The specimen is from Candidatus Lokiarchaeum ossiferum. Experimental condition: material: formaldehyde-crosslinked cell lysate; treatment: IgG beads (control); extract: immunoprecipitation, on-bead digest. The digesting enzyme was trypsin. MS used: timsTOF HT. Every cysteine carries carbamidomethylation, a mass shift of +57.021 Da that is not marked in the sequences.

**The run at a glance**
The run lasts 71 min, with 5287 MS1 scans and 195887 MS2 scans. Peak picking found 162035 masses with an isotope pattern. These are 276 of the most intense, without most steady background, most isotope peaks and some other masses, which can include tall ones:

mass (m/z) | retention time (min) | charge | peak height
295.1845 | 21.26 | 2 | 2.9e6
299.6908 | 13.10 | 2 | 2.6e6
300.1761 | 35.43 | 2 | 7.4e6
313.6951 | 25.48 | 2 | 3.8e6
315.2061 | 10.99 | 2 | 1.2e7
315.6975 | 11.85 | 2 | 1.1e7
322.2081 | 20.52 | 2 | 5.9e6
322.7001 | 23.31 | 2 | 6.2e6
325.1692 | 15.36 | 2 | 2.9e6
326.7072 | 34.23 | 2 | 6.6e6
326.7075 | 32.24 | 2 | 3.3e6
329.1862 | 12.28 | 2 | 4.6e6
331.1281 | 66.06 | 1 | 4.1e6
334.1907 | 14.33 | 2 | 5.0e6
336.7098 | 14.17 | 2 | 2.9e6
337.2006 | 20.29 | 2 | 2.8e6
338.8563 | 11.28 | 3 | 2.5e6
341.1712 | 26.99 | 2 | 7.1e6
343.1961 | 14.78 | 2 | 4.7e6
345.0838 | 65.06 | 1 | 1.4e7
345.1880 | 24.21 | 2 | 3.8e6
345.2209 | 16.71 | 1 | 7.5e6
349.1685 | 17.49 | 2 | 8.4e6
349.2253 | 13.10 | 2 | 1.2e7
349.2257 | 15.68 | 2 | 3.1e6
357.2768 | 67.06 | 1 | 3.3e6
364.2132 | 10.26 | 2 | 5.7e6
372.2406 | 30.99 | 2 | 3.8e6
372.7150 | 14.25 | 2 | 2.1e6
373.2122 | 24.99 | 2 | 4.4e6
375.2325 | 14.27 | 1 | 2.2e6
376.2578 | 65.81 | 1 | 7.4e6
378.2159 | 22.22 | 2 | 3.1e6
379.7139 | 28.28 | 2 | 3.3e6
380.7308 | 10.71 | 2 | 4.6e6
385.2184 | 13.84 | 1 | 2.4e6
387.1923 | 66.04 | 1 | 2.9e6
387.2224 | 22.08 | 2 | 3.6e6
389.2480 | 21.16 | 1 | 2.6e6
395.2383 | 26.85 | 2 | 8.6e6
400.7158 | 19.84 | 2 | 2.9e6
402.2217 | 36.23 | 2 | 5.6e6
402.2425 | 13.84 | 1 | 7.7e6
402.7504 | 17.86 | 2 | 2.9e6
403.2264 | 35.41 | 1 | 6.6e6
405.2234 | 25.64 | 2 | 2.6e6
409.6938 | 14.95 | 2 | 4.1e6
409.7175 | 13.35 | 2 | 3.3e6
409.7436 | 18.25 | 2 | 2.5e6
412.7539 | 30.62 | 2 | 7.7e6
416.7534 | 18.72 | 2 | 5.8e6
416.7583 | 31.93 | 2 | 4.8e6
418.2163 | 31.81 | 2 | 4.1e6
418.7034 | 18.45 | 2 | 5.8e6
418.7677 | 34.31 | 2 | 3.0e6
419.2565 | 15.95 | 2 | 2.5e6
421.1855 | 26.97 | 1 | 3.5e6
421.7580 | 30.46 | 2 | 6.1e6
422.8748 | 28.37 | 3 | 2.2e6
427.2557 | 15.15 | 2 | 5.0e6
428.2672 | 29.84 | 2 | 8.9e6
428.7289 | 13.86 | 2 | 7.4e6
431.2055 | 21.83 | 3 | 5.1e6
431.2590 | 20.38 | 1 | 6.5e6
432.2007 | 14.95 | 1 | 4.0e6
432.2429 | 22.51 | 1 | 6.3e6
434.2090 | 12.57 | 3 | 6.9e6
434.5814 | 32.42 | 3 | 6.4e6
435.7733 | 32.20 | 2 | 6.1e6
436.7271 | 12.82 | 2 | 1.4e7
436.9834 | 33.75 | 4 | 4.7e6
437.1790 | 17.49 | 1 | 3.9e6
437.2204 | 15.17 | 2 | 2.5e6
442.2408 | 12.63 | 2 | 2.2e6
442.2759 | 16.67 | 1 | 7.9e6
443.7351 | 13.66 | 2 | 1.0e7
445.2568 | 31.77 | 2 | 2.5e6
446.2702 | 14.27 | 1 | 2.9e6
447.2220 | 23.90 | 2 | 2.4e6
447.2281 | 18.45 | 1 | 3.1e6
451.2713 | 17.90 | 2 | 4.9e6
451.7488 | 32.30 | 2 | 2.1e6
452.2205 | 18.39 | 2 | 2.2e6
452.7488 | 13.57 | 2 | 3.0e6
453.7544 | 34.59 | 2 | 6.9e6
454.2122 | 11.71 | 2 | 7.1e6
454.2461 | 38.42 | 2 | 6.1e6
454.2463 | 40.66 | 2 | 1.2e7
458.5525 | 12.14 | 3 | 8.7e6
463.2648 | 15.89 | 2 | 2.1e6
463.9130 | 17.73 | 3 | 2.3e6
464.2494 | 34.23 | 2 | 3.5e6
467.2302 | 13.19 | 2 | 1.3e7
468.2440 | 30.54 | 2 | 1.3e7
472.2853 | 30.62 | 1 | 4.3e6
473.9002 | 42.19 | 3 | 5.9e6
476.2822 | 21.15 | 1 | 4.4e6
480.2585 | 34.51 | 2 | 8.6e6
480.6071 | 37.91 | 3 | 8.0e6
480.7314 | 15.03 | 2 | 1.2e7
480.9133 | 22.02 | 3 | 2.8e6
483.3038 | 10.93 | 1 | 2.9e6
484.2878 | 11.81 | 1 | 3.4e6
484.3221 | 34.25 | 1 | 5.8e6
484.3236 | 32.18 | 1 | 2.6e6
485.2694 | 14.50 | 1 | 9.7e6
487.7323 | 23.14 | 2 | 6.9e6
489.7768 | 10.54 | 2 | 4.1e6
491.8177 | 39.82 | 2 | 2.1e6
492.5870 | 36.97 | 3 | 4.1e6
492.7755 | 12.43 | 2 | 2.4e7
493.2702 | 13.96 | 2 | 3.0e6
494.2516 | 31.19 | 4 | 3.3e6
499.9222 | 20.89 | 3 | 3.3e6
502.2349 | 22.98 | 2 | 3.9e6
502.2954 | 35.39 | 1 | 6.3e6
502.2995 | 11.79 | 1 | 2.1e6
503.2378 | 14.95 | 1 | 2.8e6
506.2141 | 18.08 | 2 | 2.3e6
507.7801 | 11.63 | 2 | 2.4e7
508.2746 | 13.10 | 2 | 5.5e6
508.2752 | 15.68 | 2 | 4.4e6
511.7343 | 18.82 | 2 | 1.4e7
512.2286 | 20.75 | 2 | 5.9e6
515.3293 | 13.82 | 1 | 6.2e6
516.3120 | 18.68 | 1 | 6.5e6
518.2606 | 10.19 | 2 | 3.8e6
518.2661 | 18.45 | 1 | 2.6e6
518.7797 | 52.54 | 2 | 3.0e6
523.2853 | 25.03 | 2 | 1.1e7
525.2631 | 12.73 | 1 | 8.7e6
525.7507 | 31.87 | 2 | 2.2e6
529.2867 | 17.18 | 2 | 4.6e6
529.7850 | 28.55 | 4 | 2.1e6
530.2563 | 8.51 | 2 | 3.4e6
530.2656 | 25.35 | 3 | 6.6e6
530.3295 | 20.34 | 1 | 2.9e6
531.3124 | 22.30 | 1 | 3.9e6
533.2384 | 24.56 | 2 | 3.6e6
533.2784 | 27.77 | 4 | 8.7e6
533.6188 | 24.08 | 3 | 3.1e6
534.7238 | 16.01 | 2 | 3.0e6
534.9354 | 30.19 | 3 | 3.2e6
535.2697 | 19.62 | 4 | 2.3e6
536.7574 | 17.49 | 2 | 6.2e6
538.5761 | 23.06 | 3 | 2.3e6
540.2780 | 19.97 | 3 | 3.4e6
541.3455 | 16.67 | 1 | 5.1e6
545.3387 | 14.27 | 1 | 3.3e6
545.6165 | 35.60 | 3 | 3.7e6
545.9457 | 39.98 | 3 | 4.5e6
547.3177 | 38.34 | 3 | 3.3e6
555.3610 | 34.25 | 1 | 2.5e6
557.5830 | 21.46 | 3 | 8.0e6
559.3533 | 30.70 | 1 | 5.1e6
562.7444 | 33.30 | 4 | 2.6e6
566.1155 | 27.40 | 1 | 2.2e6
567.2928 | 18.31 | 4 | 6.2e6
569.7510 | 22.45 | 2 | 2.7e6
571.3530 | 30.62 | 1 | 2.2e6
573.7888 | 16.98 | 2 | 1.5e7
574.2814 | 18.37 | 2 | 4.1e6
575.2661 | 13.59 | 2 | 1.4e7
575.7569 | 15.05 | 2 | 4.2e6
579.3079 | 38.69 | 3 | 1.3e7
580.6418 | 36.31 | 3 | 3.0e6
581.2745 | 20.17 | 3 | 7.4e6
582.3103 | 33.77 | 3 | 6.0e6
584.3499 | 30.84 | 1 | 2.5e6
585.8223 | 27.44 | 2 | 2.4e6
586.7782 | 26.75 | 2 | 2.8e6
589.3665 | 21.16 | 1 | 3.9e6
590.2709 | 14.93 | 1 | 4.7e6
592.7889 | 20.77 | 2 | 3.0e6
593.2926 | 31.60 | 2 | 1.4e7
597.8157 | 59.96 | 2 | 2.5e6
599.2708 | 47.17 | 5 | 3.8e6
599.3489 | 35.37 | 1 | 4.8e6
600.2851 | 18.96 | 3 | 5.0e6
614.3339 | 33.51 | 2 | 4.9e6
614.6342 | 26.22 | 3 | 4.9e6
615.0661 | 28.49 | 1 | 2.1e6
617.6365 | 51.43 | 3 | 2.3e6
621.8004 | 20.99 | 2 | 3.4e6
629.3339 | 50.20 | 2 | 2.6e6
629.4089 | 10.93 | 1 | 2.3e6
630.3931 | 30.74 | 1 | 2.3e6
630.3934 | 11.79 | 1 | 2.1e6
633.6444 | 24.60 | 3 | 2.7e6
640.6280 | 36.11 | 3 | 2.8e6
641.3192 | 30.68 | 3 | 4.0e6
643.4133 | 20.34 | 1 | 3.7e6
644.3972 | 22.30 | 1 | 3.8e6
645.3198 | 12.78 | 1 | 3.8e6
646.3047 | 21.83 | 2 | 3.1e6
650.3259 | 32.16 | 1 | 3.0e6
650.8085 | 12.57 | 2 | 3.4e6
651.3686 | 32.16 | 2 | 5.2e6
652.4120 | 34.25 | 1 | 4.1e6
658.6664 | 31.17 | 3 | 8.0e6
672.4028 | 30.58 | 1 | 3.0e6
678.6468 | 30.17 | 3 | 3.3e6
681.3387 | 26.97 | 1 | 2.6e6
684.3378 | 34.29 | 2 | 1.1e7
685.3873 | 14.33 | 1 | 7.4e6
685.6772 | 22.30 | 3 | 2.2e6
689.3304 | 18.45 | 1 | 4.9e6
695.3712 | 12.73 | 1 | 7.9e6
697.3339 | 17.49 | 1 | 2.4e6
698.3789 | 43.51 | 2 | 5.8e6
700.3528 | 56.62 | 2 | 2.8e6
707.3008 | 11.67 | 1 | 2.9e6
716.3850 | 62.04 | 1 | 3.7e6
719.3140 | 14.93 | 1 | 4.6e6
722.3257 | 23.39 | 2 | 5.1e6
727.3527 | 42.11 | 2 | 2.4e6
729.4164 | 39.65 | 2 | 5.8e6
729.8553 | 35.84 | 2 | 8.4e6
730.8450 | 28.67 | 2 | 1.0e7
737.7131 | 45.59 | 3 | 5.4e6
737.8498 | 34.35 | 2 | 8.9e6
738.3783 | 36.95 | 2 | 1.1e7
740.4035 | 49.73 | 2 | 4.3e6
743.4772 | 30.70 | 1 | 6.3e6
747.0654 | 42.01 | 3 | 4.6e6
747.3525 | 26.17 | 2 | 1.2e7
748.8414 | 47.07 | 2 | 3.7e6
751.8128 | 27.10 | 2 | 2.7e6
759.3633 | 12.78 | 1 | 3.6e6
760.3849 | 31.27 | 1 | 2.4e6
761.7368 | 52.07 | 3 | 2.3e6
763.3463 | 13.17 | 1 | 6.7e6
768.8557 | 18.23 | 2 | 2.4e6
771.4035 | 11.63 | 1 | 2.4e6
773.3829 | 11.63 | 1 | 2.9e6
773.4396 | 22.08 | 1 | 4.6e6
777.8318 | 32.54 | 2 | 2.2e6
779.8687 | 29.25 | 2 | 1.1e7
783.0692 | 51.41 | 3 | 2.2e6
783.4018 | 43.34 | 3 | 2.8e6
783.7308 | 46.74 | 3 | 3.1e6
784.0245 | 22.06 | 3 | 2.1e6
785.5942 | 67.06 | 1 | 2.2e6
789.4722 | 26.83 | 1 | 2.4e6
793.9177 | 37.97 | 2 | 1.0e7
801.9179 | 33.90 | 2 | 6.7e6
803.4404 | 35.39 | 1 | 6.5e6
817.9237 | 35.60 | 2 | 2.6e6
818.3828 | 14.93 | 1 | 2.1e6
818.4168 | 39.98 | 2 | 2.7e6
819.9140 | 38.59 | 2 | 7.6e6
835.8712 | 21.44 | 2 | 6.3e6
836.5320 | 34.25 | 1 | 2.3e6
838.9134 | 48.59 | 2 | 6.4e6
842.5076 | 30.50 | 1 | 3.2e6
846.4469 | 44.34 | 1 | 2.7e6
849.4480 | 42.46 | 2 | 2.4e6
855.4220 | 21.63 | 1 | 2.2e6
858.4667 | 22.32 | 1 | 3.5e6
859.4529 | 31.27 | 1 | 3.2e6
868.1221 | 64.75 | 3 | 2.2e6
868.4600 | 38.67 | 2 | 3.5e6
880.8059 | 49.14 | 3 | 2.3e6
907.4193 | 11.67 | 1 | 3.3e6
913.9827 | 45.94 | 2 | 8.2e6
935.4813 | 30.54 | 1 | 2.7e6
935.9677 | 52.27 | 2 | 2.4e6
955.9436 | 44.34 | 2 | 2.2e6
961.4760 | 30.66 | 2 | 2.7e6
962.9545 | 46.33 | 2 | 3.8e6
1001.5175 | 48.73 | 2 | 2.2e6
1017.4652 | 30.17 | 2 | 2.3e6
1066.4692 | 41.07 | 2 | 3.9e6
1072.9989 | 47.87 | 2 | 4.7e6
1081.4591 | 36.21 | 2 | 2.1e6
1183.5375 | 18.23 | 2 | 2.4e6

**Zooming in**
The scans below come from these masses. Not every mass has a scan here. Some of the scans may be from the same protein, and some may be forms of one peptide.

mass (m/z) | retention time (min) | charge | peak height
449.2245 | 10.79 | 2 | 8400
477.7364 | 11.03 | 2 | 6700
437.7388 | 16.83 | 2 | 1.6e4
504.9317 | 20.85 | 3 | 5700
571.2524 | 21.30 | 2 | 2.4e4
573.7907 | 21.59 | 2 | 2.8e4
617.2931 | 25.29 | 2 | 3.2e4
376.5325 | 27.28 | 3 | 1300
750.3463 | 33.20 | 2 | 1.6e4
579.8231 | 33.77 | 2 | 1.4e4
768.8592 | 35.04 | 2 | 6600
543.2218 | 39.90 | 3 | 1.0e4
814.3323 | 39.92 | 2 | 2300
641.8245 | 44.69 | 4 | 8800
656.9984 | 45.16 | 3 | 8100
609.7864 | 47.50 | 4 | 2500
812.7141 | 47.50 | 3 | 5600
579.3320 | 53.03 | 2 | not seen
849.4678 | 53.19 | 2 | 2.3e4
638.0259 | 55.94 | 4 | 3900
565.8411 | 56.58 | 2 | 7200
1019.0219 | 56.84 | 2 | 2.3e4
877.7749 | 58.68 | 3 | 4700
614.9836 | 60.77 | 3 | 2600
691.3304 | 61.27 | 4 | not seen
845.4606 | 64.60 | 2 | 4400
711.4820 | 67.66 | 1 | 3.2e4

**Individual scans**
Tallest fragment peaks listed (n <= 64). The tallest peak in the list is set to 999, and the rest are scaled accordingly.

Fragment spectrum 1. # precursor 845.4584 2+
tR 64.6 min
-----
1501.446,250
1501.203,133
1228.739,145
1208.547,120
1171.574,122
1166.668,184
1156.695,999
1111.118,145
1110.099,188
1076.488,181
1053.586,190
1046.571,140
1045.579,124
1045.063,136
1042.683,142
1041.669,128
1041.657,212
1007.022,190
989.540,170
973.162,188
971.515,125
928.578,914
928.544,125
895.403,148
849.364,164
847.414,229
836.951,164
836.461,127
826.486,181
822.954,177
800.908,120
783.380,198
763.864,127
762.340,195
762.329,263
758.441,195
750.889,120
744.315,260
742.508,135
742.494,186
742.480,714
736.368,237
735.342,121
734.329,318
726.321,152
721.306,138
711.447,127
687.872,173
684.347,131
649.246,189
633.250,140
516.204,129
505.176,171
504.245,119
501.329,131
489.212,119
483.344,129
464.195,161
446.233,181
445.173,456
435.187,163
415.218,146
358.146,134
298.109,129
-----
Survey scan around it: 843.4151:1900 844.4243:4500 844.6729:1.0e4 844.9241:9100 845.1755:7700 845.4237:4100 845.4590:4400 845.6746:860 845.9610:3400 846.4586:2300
Best match: EEGFADLSVQILGIAK [90%]
Fragment annotation: {"y11": 1156.695, "y9": 928.578, "y7": 742.480, "b4-H2O": 445.173, "b7": 762.329, "b7-H2O": 744.315, "b6": 649.246, "b10": 1076.488, "p-NH3++": 836.951, "b8": 849.364, "int(DLSV)": 415.218, "b3-H2O": 298.109, "b5-H2O": 516.204, "y10": 1041.669, "p-H2O++": 836.461, "b11-H2O": 1171.574}

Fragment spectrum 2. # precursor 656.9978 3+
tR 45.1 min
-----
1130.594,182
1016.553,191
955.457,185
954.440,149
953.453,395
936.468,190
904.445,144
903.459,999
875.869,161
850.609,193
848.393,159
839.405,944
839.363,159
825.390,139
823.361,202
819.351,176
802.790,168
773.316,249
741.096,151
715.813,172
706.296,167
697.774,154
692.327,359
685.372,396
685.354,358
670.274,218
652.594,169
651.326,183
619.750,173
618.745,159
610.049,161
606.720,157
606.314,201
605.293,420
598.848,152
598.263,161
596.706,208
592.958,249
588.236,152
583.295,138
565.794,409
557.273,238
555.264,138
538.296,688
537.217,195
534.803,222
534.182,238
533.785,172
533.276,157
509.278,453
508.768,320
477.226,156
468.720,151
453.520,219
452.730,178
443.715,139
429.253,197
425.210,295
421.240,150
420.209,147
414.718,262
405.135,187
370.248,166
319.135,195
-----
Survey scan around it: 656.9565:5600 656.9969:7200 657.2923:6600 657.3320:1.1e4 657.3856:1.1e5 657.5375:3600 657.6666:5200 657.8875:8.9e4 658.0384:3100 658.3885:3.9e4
Best match: KIQYPDTGINFSGNWTK [90%]
Fragment annotation: {"b8": 903.459, "y7": 839.405, "y5": 605.293, "b10++": 565.794, "y8": 953.453, "y6": 692.327, "b9++": 508.768, "b7-H2O++": 414.718, "b10-NH3++": 557.273, "b9": 1016.553, "p-NH3+++": 651.326, "b10": 1130.594, "b3": 370.248, "y8++": 477.226, "y8-NH3++": 468.720, "y7++": 420.209, "b8-NH3++": 443.715}

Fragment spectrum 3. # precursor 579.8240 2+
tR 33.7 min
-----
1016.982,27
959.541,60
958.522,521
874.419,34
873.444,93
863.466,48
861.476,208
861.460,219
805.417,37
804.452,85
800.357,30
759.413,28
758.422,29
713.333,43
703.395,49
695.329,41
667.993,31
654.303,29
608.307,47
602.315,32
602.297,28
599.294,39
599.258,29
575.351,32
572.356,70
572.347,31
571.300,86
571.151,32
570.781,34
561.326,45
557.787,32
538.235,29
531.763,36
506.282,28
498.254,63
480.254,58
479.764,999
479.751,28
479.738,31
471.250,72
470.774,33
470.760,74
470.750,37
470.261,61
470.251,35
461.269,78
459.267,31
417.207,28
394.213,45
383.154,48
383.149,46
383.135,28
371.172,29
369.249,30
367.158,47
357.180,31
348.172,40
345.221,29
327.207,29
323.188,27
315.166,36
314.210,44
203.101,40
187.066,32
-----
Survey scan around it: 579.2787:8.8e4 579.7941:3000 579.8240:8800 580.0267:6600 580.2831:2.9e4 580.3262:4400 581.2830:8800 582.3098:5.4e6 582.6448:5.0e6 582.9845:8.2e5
Best match: SLPGTELSQVK [99%]
Fragment annotation: {"y9++": 479.764, "y9": 958.522, "y8": 861.460, "p-NH3++": 571.300, "y7": 804.452, "y4": 461.269, "y9-H2O++": 470.760, "y9-NH3++": 471.250, "int(PGTEL)": 498.254, "y6": 703.395, "y7-NH3++": 394.213, "int(SQV)": 315.166}

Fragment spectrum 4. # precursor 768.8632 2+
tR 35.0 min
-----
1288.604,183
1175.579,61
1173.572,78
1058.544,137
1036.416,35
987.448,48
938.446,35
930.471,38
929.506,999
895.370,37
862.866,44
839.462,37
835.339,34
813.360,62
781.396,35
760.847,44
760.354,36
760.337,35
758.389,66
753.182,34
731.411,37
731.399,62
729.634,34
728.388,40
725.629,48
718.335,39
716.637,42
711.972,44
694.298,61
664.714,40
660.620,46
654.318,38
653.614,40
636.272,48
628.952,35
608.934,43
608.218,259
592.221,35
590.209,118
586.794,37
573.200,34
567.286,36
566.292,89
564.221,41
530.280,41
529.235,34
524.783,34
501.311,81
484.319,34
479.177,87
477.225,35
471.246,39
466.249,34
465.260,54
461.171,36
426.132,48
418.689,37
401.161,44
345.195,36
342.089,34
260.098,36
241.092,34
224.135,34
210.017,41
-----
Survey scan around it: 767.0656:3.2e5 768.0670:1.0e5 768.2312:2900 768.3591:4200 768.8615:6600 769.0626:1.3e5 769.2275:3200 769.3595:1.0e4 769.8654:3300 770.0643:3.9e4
Best match: TFDDEPTTENIVR [99%]
Fragment annotation: {"y8": 929.506, "b5": 608.218, "y11": 1288.604, "y9": 1058.544, "b5-H2O": 590.209, "b4": 479.177, "y4": 501.311, "y10": 1173.572, "y6": 731.399, "y8++": 465.260, "y12++": 718.335, "b4-H2O": 461.171, "p-NH3++": 760.354, "b9": 1036.416}

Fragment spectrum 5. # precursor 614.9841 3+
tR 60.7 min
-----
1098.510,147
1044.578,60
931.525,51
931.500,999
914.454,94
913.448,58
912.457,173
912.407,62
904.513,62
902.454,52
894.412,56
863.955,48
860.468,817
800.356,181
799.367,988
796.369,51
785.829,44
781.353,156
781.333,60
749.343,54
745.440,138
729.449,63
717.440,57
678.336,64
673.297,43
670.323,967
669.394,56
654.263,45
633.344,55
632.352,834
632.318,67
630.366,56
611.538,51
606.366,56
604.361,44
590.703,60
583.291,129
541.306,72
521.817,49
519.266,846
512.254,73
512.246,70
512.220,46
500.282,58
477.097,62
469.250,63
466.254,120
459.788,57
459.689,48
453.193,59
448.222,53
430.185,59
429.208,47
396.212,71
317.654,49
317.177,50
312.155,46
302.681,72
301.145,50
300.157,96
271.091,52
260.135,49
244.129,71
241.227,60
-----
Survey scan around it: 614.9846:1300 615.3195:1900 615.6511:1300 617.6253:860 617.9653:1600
Best match: RYQAILDALESASMFK [99%]
Fragment annotation: {"b8": 931.500, "y7": 799.367, "y6": 670.323, "b4": 519.266, "b5": 632.352, "b7": 860.468, "y8": 912.457, "y7-H2O": 781.353, "y10": 1098.510, "b6": 745.440, "y5": 583.291, "b8++": 466.254, "int(LDA)": 300.157, "y4": 512.254, "b9": 1044.578, "a6": 717.440, "b3": 448.222, "b4++": 260.135, "a5": 604.361}

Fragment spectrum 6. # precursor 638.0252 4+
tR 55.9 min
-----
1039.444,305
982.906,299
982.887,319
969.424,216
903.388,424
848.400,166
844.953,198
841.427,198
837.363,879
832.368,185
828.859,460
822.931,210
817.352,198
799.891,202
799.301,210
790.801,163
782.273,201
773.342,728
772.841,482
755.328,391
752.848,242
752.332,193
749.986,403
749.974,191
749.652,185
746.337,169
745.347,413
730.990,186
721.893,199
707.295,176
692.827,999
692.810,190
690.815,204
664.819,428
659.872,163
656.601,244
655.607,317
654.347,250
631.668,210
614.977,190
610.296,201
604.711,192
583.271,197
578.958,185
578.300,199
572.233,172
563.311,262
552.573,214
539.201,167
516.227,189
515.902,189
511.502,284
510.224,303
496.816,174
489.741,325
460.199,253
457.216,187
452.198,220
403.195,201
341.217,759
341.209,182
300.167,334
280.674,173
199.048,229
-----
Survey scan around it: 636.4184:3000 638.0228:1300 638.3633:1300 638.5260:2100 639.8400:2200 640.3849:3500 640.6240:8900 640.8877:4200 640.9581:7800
Best match: VWWLCMECGYWHYAEHPPK [99%]
Fragment annotation: {"y11++": 692.827, "y13++": 837.363, "y3": 341.217, "y12++ 13C": 773.342, "y12++": 772.841, "y13-NH3++": 828.859, "b5": 745.347, "y17+++": 755.328, "y8++": 489.741, "y15+++": 655.607, "y16++": 1039.444, "y15++": 982.906, "y18+++": 817.352, "y7": 841.427}

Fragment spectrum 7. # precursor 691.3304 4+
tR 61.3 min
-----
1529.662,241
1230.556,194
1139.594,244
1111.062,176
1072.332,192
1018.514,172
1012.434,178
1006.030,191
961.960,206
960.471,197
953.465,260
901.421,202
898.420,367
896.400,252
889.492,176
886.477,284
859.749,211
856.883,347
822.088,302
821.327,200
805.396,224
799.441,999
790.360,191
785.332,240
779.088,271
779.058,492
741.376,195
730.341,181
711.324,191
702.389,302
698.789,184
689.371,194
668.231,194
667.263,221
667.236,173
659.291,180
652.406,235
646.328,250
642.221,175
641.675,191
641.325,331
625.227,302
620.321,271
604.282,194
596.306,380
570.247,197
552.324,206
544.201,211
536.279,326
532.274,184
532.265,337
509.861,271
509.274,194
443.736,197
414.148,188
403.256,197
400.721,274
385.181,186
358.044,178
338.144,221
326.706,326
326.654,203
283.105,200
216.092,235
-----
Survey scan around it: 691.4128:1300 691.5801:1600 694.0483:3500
Best match: ANNEDWLAEHMFISAFSPIDGNRK [90%]
Fragment annotation: {"y7": 799.441, "y11++": 596.306, "b15-NH3++": 856.883, "y6": 702.389, "y8": 886.477, "b8-H2O": 896.400, "int(AEH)": 338.144, "b5": 544.201, "y22+++": 859.749, "b3-NH3": 283.105, "y8++": 443.736, "y17++": 960.471, "b22++": 1230.556}

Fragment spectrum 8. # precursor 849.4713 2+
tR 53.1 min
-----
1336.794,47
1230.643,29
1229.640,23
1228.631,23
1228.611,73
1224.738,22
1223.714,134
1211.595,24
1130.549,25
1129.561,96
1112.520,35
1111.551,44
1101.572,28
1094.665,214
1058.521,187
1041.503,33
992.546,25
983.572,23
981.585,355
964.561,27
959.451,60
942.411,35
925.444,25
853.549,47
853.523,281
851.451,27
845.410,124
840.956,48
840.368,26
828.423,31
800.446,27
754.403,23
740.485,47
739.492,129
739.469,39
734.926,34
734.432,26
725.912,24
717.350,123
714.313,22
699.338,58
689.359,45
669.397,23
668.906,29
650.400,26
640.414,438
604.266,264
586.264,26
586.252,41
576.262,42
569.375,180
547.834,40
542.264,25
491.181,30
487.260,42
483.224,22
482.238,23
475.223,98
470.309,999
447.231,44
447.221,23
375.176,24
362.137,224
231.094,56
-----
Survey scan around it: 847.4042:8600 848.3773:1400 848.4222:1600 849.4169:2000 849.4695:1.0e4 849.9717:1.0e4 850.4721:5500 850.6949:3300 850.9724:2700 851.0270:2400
Best match: TEMLEIQNVAVPVVR [99%]
Fragment annotation: {"y4": 470.309, "y6": 640.414, "y9": 981.585, "y8": 853.523, "b5": 604.266, "b3": 362.137, "y10": 1094.665, "b9": 1058.521, "y5": 569.375, "y11": 1223.714, "y7": 739.492, "b7": 845.410, "b6": 717.350, "b4": 475.223, "b10": 1129.561, "b8": 959.451, "b6-H2O": 699.338, "b2": 231.094, "p-NH3++": 840.956, "y12": 1336.794, "a6": 689.359, "b10-H2O": 1111.551, "a4": 447.231, "int(MLEI)": 487.260, "b5-H2O": 586.252, "y10++": 547.834, "b8-NH3": 942.411, "b10-NH3": 1112.520, "b9-NH3": 1041.503, "y12++": 668.906, "b11 13C2": 1230.643, "y9-NH3": 964.561, "y13++": 734.432, "y13-NH3++": 725.912, "b11-NH3": 1211.595, "b11 13C": 1229.640, "b11": 1228.631}

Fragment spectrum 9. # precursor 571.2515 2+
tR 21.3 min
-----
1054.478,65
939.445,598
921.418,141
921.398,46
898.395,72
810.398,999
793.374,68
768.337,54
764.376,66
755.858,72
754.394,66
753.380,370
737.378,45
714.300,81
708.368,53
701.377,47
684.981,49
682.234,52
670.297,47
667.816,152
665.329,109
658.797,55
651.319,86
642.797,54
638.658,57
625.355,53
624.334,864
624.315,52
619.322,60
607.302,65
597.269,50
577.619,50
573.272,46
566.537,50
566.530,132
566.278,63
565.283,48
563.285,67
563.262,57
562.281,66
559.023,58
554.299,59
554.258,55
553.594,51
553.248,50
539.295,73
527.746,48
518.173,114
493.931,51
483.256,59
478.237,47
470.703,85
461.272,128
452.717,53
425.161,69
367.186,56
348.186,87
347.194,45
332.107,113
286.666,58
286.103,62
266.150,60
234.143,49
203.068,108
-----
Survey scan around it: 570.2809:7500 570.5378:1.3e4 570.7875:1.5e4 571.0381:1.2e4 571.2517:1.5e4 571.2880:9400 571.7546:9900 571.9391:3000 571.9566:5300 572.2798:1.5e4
Best match: SDEGEYLNSK [99%]
Fragment annotation: {"y7": 810.398, "y5": 624.334, "y8": 939.445, "y6": 753.380, "y8-H2O": 921.418, "y4": 461.272, "b5": 518.173, "b3": 332.107, "b2": 203.068, "y3": 348.186, "y7-NH3": 793.374, "y5-NH3": 607.302, "y9": 1054.478, "y2": 234.143, "y9++": 527.746}

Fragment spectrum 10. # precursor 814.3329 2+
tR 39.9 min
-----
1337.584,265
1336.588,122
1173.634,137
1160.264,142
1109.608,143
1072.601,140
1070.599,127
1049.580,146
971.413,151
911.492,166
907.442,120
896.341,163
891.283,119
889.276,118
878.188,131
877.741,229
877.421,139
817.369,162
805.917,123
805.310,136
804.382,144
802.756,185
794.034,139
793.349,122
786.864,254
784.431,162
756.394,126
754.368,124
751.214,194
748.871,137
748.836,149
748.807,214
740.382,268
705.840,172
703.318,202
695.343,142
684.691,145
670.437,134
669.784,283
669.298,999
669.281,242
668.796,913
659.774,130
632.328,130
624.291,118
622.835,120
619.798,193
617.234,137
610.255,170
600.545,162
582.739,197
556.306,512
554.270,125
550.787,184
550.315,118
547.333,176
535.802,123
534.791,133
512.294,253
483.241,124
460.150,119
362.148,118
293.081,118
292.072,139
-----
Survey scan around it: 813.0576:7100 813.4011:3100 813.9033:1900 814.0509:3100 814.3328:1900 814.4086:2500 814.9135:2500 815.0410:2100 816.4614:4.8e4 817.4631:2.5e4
Best match: MCPSCDHPMAFFK [90%]
Fragment annotation: {"y11++ 13C": 669.298, "y11++": 668.796, "y6": 740.382, "y4": 512.294, "y12++": 748.807, "b6": 751.214, "p-H2O++": 805.310, "y11": 1336.588}

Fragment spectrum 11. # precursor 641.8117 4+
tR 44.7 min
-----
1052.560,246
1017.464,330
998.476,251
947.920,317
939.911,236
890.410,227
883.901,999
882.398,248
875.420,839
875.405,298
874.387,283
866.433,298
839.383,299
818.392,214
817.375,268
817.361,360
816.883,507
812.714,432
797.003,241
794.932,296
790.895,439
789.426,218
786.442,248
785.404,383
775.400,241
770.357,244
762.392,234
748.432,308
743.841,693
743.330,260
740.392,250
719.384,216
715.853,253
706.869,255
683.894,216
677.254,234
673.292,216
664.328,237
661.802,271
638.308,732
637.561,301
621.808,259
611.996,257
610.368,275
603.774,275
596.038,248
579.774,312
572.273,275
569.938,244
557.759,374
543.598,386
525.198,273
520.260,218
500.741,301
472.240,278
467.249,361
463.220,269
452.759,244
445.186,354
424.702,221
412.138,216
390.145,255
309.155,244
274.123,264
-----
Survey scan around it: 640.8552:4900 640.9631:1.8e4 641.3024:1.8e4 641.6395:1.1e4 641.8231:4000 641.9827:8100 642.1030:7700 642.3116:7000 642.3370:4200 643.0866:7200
Best match: KLANKDDFFYFYHSAGELNER [90%]
Fragment annotation: {"y8": 875.420, "y13++": 816.883, "y20+++": 812.714, "b7": 785.404, "b17++": 1017.464, "y15++": 947.920, "y10-NH3++": 579.774, "p-NH3++++": 637.561, "int(DDFF)": 525.198, "y11++": 661.802, "y12++": 743.330, "b10++": 621.808, "y14++": 890.410}

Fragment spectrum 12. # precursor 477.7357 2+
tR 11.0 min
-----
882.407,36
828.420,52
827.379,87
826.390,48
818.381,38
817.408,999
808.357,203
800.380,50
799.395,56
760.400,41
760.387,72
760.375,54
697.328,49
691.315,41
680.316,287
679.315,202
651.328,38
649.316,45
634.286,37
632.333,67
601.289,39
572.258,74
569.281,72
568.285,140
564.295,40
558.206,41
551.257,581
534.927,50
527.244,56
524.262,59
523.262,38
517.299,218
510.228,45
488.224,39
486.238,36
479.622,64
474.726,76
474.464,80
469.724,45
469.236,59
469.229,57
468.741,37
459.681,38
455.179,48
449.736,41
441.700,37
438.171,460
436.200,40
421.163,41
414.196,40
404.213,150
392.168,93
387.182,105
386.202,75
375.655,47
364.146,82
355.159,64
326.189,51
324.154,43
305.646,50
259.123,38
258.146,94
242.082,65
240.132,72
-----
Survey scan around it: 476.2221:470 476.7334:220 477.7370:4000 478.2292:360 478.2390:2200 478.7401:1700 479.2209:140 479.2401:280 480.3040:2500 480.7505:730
Best match: HGGADIQEK [99%]
Fragment annotation: {"y8": 817.408, "b6": 551.257, "b5": 438.171, "y4": 517.299, "b8": 808.357, "b7": 679.315, "y3": 404.213, "y3-NH3": 387.182, "y2-H2O": 258.146, "y3-H2O": 386.202, "y7": 760.387, "y5": 632.333, "p-NH3++": 469.229, "y8-H2O": 799.395, "y8-NH3": 800.380, "a6": 523.262}

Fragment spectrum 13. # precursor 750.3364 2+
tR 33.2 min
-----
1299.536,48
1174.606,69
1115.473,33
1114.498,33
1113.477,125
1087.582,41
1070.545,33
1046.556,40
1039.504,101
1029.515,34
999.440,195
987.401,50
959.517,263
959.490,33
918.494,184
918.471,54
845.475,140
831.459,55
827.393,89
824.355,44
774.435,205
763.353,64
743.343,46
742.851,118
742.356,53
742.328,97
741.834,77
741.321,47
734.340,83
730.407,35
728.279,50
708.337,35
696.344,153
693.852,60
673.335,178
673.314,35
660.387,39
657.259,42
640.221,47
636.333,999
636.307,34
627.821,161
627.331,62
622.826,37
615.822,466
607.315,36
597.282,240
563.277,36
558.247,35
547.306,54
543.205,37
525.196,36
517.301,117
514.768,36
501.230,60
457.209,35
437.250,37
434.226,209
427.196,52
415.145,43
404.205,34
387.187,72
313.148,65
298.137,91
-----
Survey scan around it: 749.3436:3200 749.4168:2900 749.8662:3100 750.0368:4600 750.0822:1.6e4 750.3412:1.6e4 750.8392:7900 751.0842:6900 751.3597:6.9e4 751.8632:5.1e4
Best match: VTDANGDMVCYVR [99%]
Fragment annotation: {"y4": 597.282, "y8": 999.440, "y5": 696.344, "y9": 1113.477, "b3-H2O": 298.137, "y6": 827.393, "p-NH3++": 741.834, "b4": 387.187, "b5": 501.230, "y11": 1299.536, "p-H2O++": 741.321, "y3": 437.250, "b6": 558.247}

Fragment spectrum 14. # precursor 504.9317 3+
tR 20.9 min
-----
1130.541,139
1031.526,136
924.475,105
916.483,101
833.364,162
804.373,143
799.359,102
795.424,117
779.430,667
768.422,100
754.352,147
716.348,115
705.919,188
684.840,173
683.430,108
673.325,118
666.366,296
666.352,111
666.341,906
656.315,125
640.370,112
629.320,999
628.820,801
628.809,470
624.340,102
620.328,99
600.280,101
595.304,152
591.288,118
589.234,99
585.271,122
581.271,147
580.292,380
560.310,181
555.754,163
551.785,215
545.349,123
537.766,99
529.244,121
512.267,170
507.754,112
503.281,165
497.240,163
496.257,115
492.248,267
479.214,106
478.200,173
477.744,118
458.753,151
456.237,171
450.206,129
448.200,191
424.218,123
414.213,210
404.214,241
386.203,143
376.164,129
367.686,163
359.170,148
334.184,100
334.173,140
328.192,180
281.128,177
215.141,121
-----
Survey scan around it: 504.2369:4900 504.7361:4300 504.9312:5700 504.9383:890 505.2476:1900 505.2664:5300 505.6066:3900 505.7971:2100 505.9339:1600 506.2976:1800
Best match: KQPGADHIYVAGEK [99%]
Fragment annotation: {"y12++ 13C": 629.320, "y6": 666.341, "y12++": 628.820, "y7": 779.430, "y11++": 580.292, "y4": 404.214, "y10++": 551.785, "int(HIY)": 414.213, "y5": 503.281, "b7++": 367.686, "b9-NH3++": 497.240, "y8++": 458.753, "b7-NH3++": 359.170, "y4-H2O": 386.203, "y9": 1031.526, "b8++": 424.218, "int(DHIY)": 529.244, "int(PGADHI)": 591.288, "b7-H2O": 716.348, "y9-NH3++": 507.754, "y8": 916.483}

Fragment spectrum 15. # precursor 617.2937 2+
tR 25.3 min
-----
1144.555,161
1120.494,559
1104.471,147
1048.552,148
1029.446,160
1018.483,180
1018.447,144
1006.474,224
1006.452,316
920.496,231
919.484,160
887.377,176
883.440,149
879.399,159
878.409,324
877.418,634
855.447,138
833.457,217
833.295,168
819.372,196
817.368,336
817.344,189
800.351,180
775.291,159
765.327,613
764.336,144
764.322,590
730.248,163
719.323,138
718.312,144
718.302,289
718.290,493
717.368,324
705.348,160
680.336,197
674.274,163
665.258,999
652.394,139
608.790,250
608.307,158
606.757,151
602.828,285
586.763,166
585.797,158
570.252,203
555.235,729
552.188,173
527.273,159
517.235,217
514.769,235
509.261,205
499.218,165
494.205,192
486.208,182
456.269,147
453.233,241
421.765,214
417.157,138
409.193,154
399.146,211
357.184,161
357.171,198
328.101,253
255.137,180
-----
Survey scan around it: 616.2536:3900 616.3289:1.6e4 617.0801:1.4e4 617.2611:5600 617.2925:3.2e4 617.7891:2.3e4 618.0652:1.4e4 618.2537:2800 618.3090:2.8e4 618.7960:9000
Best match: INELVNCDEK [99%]
Fragment annotation: {"y5": 665.258, "y7": 877.418, "y6": 764.322, "y9": 1120.494, "y8": 1006.452, "p-NH3++": 608.790, "b4-NH3": 453.233, "b3": 357.171}

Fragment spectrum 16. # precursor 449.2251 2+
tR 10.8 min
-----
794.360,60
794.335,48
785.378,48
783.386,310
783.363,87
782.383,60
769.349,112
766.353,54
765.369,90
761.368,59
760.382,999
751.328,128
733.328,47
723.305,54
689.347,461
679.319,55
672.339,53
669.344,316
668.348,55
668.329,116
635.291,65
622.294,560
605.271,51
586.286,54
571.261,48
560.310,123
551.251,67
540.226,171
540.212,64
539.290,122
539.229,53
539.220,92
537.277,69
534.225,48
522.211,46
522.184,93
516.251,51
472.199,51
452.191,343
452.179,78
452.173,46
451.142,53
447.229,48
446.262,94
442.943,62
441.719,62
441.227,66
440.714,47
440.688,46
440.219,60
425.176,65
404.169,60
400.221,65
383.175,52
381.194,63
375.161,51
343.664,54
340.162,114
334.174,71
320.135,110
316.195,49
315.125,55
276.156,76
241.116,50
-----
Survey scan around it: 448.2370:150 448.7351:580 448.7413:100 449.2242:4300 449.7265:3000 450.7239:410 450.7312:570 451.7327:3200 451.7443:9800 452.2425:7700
Best match: HAENLGEK [99%]
Fragment annotation: {"y7": 760.382, "b6": 622.294, "y6": 689.347, "b4": 452.191, "b7": 751.328, "y5": 560.310, "b3-H2O": 320.135, "y4": 446.262, "y2": 276.156, "p-H2O++": 440.219, "b6-NH3": 605.271, "p-NH3++": 440.714, "b7-H2O": 733.328}

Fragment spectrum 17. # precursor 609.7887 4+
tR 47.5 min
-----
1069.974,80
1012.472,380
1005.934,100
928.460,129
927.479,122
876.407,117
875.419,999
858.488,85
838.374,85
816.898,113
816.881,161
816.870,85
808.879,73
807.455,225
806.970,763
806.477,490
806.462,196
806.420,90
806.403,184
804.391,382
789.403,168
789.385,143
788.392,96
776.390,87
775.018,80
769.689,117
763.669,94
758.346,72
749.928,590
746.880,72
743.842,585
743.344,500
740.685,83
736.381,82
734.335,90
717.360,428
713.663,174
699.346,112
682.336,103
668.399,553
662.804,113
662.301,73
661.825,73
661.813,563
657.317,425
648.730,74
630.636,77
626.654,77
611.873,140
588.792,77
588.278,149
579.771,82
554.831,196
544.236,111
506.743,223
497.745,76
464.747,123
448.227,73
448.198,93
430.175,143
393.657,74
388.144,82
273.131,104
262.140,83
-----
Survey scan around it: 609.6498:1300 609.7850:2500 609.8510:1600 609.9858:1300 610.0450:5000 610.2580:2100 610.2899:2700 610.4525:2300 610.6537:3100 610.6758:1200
Relative to scan 11, this peptide measures about 128.09 Da lighter. The peaks in common include scan 11's y8, y11++, y12++ and y13++. Moved by the same mass: scan 11's b7 to 657.317 (b6 here).
Best match: LANKDDFFYFYHSAGELNER [99%]
Fragment annotation: {"y8": 875.419, "y12++ 13C": 743.842, "y11++": 661.813, "y12++": 743.344, "y6": 717.360, "b6": 657.317, "b7": 804.391, "y9": 1012.472, "y9++": 506.743, "y10++": 588.278, "y6-H2O": 699.346, "y7": 788.392, "int(FYH)": 448.198, "y12-H2O++": 734.335, "a7": 776.390, "y13++": 816.870, "y10-NH3++": 579.771, "y19+++": 775.018, "y9-H2O++": 497.745}

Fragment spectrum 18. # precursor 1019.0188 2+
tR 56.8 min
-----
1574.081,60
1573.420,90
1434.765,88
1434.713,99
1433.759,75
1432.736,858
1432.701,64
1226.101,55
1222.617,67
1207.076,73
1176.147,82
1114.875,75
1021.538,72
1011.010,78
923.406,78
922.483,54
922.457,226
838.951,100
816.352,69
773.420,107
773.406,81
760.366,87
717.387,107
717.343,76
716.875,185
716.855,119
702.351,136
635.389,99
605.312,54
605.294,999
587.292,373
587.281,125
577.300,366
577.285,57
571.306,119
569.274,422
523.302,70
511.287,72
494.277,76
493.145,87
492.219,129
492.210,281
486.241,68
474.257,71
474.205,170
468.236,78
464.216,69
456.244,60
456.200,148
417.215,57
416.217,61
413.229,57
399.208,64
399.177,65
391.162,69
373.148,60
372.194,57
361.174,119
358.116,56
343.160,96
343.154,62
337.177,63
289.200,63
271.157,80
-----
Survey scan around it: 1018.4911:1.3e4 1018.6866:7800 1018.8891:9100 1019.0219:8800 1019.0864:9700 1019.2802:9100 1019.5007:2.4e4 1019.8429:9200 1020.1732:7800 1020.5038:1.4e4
Best match: TSTAMIPGGSIVGDDIAYLR [90%]
Fragment annotation: {"b6": 605.294, "y14": 1432.736, "a6": 577.300, "b5": 492.210, "y8": 922.457, "y14++": 716.875, "b5-H2O": 474.205, "b7": 702.351, "b6-H2O": 587.281, "b4": 361.174, "y15++": 773.420, "y16++": 838.951, "y5": 635.389, "b4-H2O": 343.160, "int(PGGSIV)": 511.287, "y9": 1021.538, "int(STAM)": 391.162, "a5": 464.216, "int(MIPG)": 399.208, "int(TAMI)": 417.215}

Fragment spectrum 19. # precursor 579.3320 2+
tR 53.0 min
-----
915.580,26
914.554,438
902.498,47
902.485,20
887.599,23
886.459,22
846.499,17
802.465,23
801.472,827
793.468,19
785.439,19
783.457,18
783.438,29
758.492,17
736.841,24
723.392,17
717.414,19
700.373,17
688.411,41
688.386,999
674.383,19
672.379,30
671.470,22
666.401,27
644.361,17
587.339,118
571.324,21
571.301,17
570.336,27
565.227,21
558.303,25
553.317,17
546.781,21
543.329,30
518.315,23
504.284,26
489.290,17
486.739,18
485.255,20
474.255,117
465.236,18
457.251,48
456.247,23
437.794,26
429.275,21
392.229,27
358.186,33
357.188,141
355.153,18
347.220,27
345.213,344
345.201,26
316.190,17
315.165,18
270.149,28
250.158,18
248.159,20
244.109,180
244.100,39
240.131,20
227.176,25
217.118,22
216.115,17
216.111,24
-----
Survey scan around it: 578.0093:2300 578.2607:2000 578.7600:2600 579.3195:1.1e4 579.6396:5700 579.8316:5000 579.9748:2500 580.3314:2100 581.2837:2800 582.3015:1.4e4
Best match: GWLITLEPTK [99%]
Fragment annotation: {"y6": 688.386, "y7": 801.472, "y8": 914.554, "y3": 345.213, "b2": 244.109, "b3": 357.188, "y5": 587.339, "y4": 474.255, "a5": 543.329, "y7-H2O++": 392.229, "b6-H2O": 666.401, "int(LI)": 227.176, "y4-H2O": 456.247, "b5": 571.324, "y2": 248.159, "y7-H2O": 783.457, "a2": 216.115, "b5-H2O": 553.317}

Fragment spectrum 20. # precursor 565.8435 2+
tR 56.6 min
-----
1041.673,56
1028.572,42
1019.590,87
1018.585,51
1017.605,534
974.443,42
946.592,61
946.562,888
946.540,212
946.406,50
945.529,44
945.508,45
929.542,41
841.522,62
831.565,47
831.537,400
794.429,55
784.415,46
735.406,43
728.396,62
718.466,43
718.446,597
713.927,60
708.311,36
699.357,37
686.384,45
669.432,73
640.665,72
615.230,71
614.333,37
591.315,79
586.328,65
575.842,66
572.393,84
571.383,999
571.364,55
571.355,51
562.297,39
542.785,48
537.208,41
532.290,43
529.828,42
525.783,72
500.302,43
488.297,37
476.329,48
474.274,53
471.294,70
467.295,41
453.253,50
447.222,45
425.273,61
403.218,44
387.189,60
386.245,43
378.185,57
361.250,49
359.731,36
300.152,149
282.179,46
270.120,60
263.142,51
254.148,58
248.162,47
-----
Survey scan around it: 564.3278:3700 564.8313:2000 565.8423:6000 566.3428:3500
Best match: LADLFPIITK [99%]
Fragment annotation: {"y5": 571.383, "y8": 946.562, "y6": 718.446, "y9": 1017.605, "y7": 831.537, "b3": 300.152, "y3": 361.250, "y2": 248.162, "y9-H2O++": 500.302, "y8-NH3": 929.542, "y6++": 359.731}

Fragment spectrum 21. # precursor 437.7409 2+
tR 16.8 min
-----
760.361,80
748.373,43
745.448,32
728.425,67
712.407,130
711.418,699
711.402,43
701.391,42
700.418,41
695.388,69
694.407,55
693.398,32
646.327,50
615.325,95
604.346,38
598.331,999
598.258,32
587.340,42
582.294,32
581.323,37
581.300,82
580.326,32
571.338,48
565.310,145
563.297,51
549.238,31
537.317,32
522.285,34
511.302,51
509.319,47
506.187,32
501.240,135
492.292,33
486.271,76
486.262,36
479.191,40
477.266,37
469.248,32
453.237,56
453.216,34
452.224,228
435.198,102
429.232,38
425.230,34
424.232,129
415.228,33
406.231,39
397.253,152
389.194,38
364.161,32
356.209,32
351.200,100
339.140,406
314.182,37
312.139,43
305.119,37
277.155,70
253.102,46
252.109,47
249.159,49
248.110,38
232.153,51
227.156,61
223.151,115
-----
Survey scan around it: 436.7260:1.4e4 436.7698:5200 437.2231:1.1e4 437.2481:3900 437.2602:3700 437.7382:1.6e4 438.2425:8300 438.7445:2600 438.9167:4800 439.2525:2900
Best match: YLSNHIK [95%]
Fragment annotation: {"y5": 598.331, "y6": 711.418, "int(SNH)": 339.140, "int(LSNH)": 452.224, "y3": 397.253, "y5-NH3": 581.300, "b2": 277.155, "y4": 511.302, "a2": 249.159, "p-NH3++": 429.232, "y5-H2O": 580.326, "y6-H2O": 693.398, "y6++": 356.209, "b5-NH3": 598.258}

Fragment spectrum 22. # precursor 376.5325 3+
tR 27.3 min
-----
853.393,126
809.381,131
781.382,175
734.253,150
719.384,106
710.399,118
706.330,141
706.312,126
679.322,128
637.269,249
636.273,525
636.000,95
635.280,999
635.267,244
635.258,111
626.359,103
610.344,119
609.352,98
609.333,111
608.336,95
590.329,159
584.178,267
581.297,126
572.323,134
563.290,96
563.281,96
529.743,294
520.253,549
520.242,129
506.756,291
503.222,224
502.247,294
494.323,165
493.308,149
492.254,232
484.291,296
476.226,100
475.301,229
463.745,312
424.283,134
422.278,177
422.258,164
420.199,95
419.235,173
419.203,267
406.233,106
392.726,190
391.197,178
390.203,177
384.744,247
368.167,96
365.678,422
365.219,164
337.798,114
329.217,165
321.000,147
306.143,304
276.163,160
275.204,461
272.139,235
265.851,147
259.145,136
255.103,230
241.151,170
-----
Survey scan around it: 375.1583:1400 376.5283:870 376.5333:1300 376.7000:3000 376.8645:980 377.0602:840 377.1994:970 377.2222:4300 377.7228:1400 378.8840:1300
Best match: DRFTDAFKK [99%]
Fragment annotation: {"b5": 635.280, "b4": 520.253, "y2": 275.204, "b4-H2O": 502.247, "b3": 419.203, "b2": 272.139, "a4": 492.254, "y4-H2O": 475.301, "b4-NH3": 503.222, "y3": 422.278, "y5-H2O": 590.329, "y4": 493.308, "b6": 706.312, "b7": 853.393, "y5": 608.336}

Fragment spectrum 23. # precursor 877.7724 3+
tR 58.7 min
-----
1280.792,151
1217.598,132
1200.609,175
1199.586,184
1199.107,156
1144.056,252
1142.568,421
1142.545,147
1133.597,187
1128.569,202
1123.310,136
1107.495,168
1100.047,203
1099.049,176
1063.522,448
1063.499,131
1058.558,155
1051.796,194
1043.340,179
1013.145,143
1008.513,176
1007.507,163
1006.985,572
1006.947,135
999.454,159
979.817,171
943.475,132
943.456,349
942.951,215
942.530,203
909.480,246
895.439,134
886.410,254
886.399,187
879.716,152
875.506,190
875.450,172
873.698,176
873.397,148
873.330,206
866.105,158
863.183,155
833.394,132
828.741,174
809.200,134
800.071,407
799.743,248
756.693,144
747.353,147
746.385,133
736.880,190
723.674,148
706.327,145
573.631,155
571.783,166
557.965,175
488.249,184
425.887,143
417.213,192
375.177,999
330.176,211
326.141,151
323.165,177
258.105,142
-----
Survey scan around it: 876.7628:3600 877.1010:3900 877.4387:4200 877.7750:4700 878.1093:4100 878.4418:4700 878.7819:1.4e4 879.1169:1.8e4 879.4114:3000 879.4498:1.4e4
Best match: FSLSALQITDSSYVSHSEDLLYR [90%]
Fragment annotation: {"y17++": 1006.985, "y18++": 1063.522, "y20++": 1142.568, "y16++ 13C": 943.456, "y15++": 886.410, "y16++": 942.951, "b3-H2O": 330.176, "b4-H2O": 417.213, "b5-H2O": 488.249, "y19++": 1099.049, "y10-H2O": 1200.609, "y21++": 1199.107, "b10-H2O": 1058.558, "y7": 895.439}

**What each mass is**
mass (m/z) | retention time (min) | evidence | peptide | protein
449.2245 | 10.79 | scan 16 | HAENLGEK | Uncharacterized protein (A0ABY6HQE2)
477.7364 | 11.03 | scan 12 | HGGADIQEK | DUF354 domain-containing protein (A0ABY6HXQ1)
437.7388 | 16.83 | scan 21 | YLSNHIK | pckG
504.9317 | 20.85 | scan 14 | KQPGADHIYVAGEK | Malate dehydrogenase (A0ABY6HWK7)
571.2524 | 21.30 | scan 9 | SDEGEYLNSK | pckG
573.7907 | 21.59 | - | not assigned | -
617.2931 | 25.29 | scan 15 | INELVNCDEK | pckG
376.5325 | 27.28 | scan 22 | DRFTDAFKK | DUF354 domain-containing protein (A0ABY6HXQ1)
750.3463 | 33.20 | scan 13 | VTDANGDMVCYVR | LURP-one-related family protein (A0ABY6HQ68)
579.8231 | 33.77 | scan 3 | SLPGTELSQVK | Glycine cleavage system H protein (A0ABY6HXX6)
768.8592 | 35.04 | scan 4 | TFDDEPTTENIVR | Uncharacterized protein (A0ABY6HW53)
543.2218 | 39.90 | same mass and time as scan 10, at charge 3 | MCPSCDHPMAFFK | Ferritin-like diiron domain-containing protein (A0ABY6HTK6)
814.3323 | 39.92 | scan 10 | MCPSCDHPMAFFK | Ferritin-like diiron domain-containing protein (A0ABY6HTK6)
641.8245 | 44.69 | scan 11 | KLANKDDFFYFYHSAGELNER | pckG
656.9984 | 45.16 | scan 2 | KIQYPDTGINFSGNWTK | pckG
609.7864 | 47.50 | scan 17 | LANKDDFFYFYHSAGELNER | pckG
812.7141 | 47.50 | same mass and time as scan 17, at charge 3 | LANKDDFFYFYHSAGELNER | pckG
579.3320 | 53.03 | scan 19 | GWLITLEPTK | Glycine cleavage system H protein (A0ABY6HXX6)
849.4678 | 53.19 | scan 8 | TEMLEIQNVAVPVVR | Ferritin-like diiron domain-containing protein (A0ABY6HTK6)
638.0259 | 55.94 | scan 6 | VWWLCMECGYWHYAEHPPK | Ferritin-like diiron domain-containing protein (A0ABY6HTK6)
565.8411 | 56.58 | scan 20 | LADLFPIITK | DUF354 domain-containing protein (A0ABY6HXQ1)
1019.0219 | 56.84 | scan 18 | TSTAMIPGGSIVGDDIAYLR | pckG
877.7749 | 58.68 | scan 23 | FSLSALQITDSSYVSHSEDLLYR | pckG
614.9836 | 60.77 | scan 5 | RYQAILDALESASMFK | Ferritin-like diiron domain-containing protein (A0ABY6HTK6)
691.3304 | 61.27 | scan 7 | ANNEDWLAEHMFISAFSPIDGNRK | pckG
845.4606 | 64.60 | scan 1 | EEGFADLSVQILGIAK | Ferritin-like diiron domain-containing protein (A0ABY6HTK6)
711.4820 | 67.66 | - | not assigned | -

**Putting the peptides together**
- Scans 1, 5, 6, 8 and 10: 5 peptides of Ferritin-like diiron domain-containing protein (NEF87_002171, A0ABY6HTK6). These scans cover residues 87-101, 132-147, 155-170 and 175-206 of its 213 residues.
- Scans 2, 7, 9, 11, 15, 17, 18, 21 and 23: 9 peptides of Phosphoenolpyruvate carboxykinase [GTP] (pckG, A0ABY6HWC6). These scans cover residues 149-171, 179-199, 245-268, 282-301, 363-379, 402-411, 485-491 and 511-520 of its 630 residues.
- Scans 3 and 19: 2 peptides of Glycine cleavage system H protein (NEF87_003579, A0ABY6HXX6). These scans cover residues 56-66 and 121-130 of its 152 residues.
- Scans 12, 20 and 22: 3 peptides of DUF354 domain-containing protein (NEF87_003614, A0ABY6HXQ1). These scans cover residues 62-70, 78-87 and 337-345 of its 370 residues.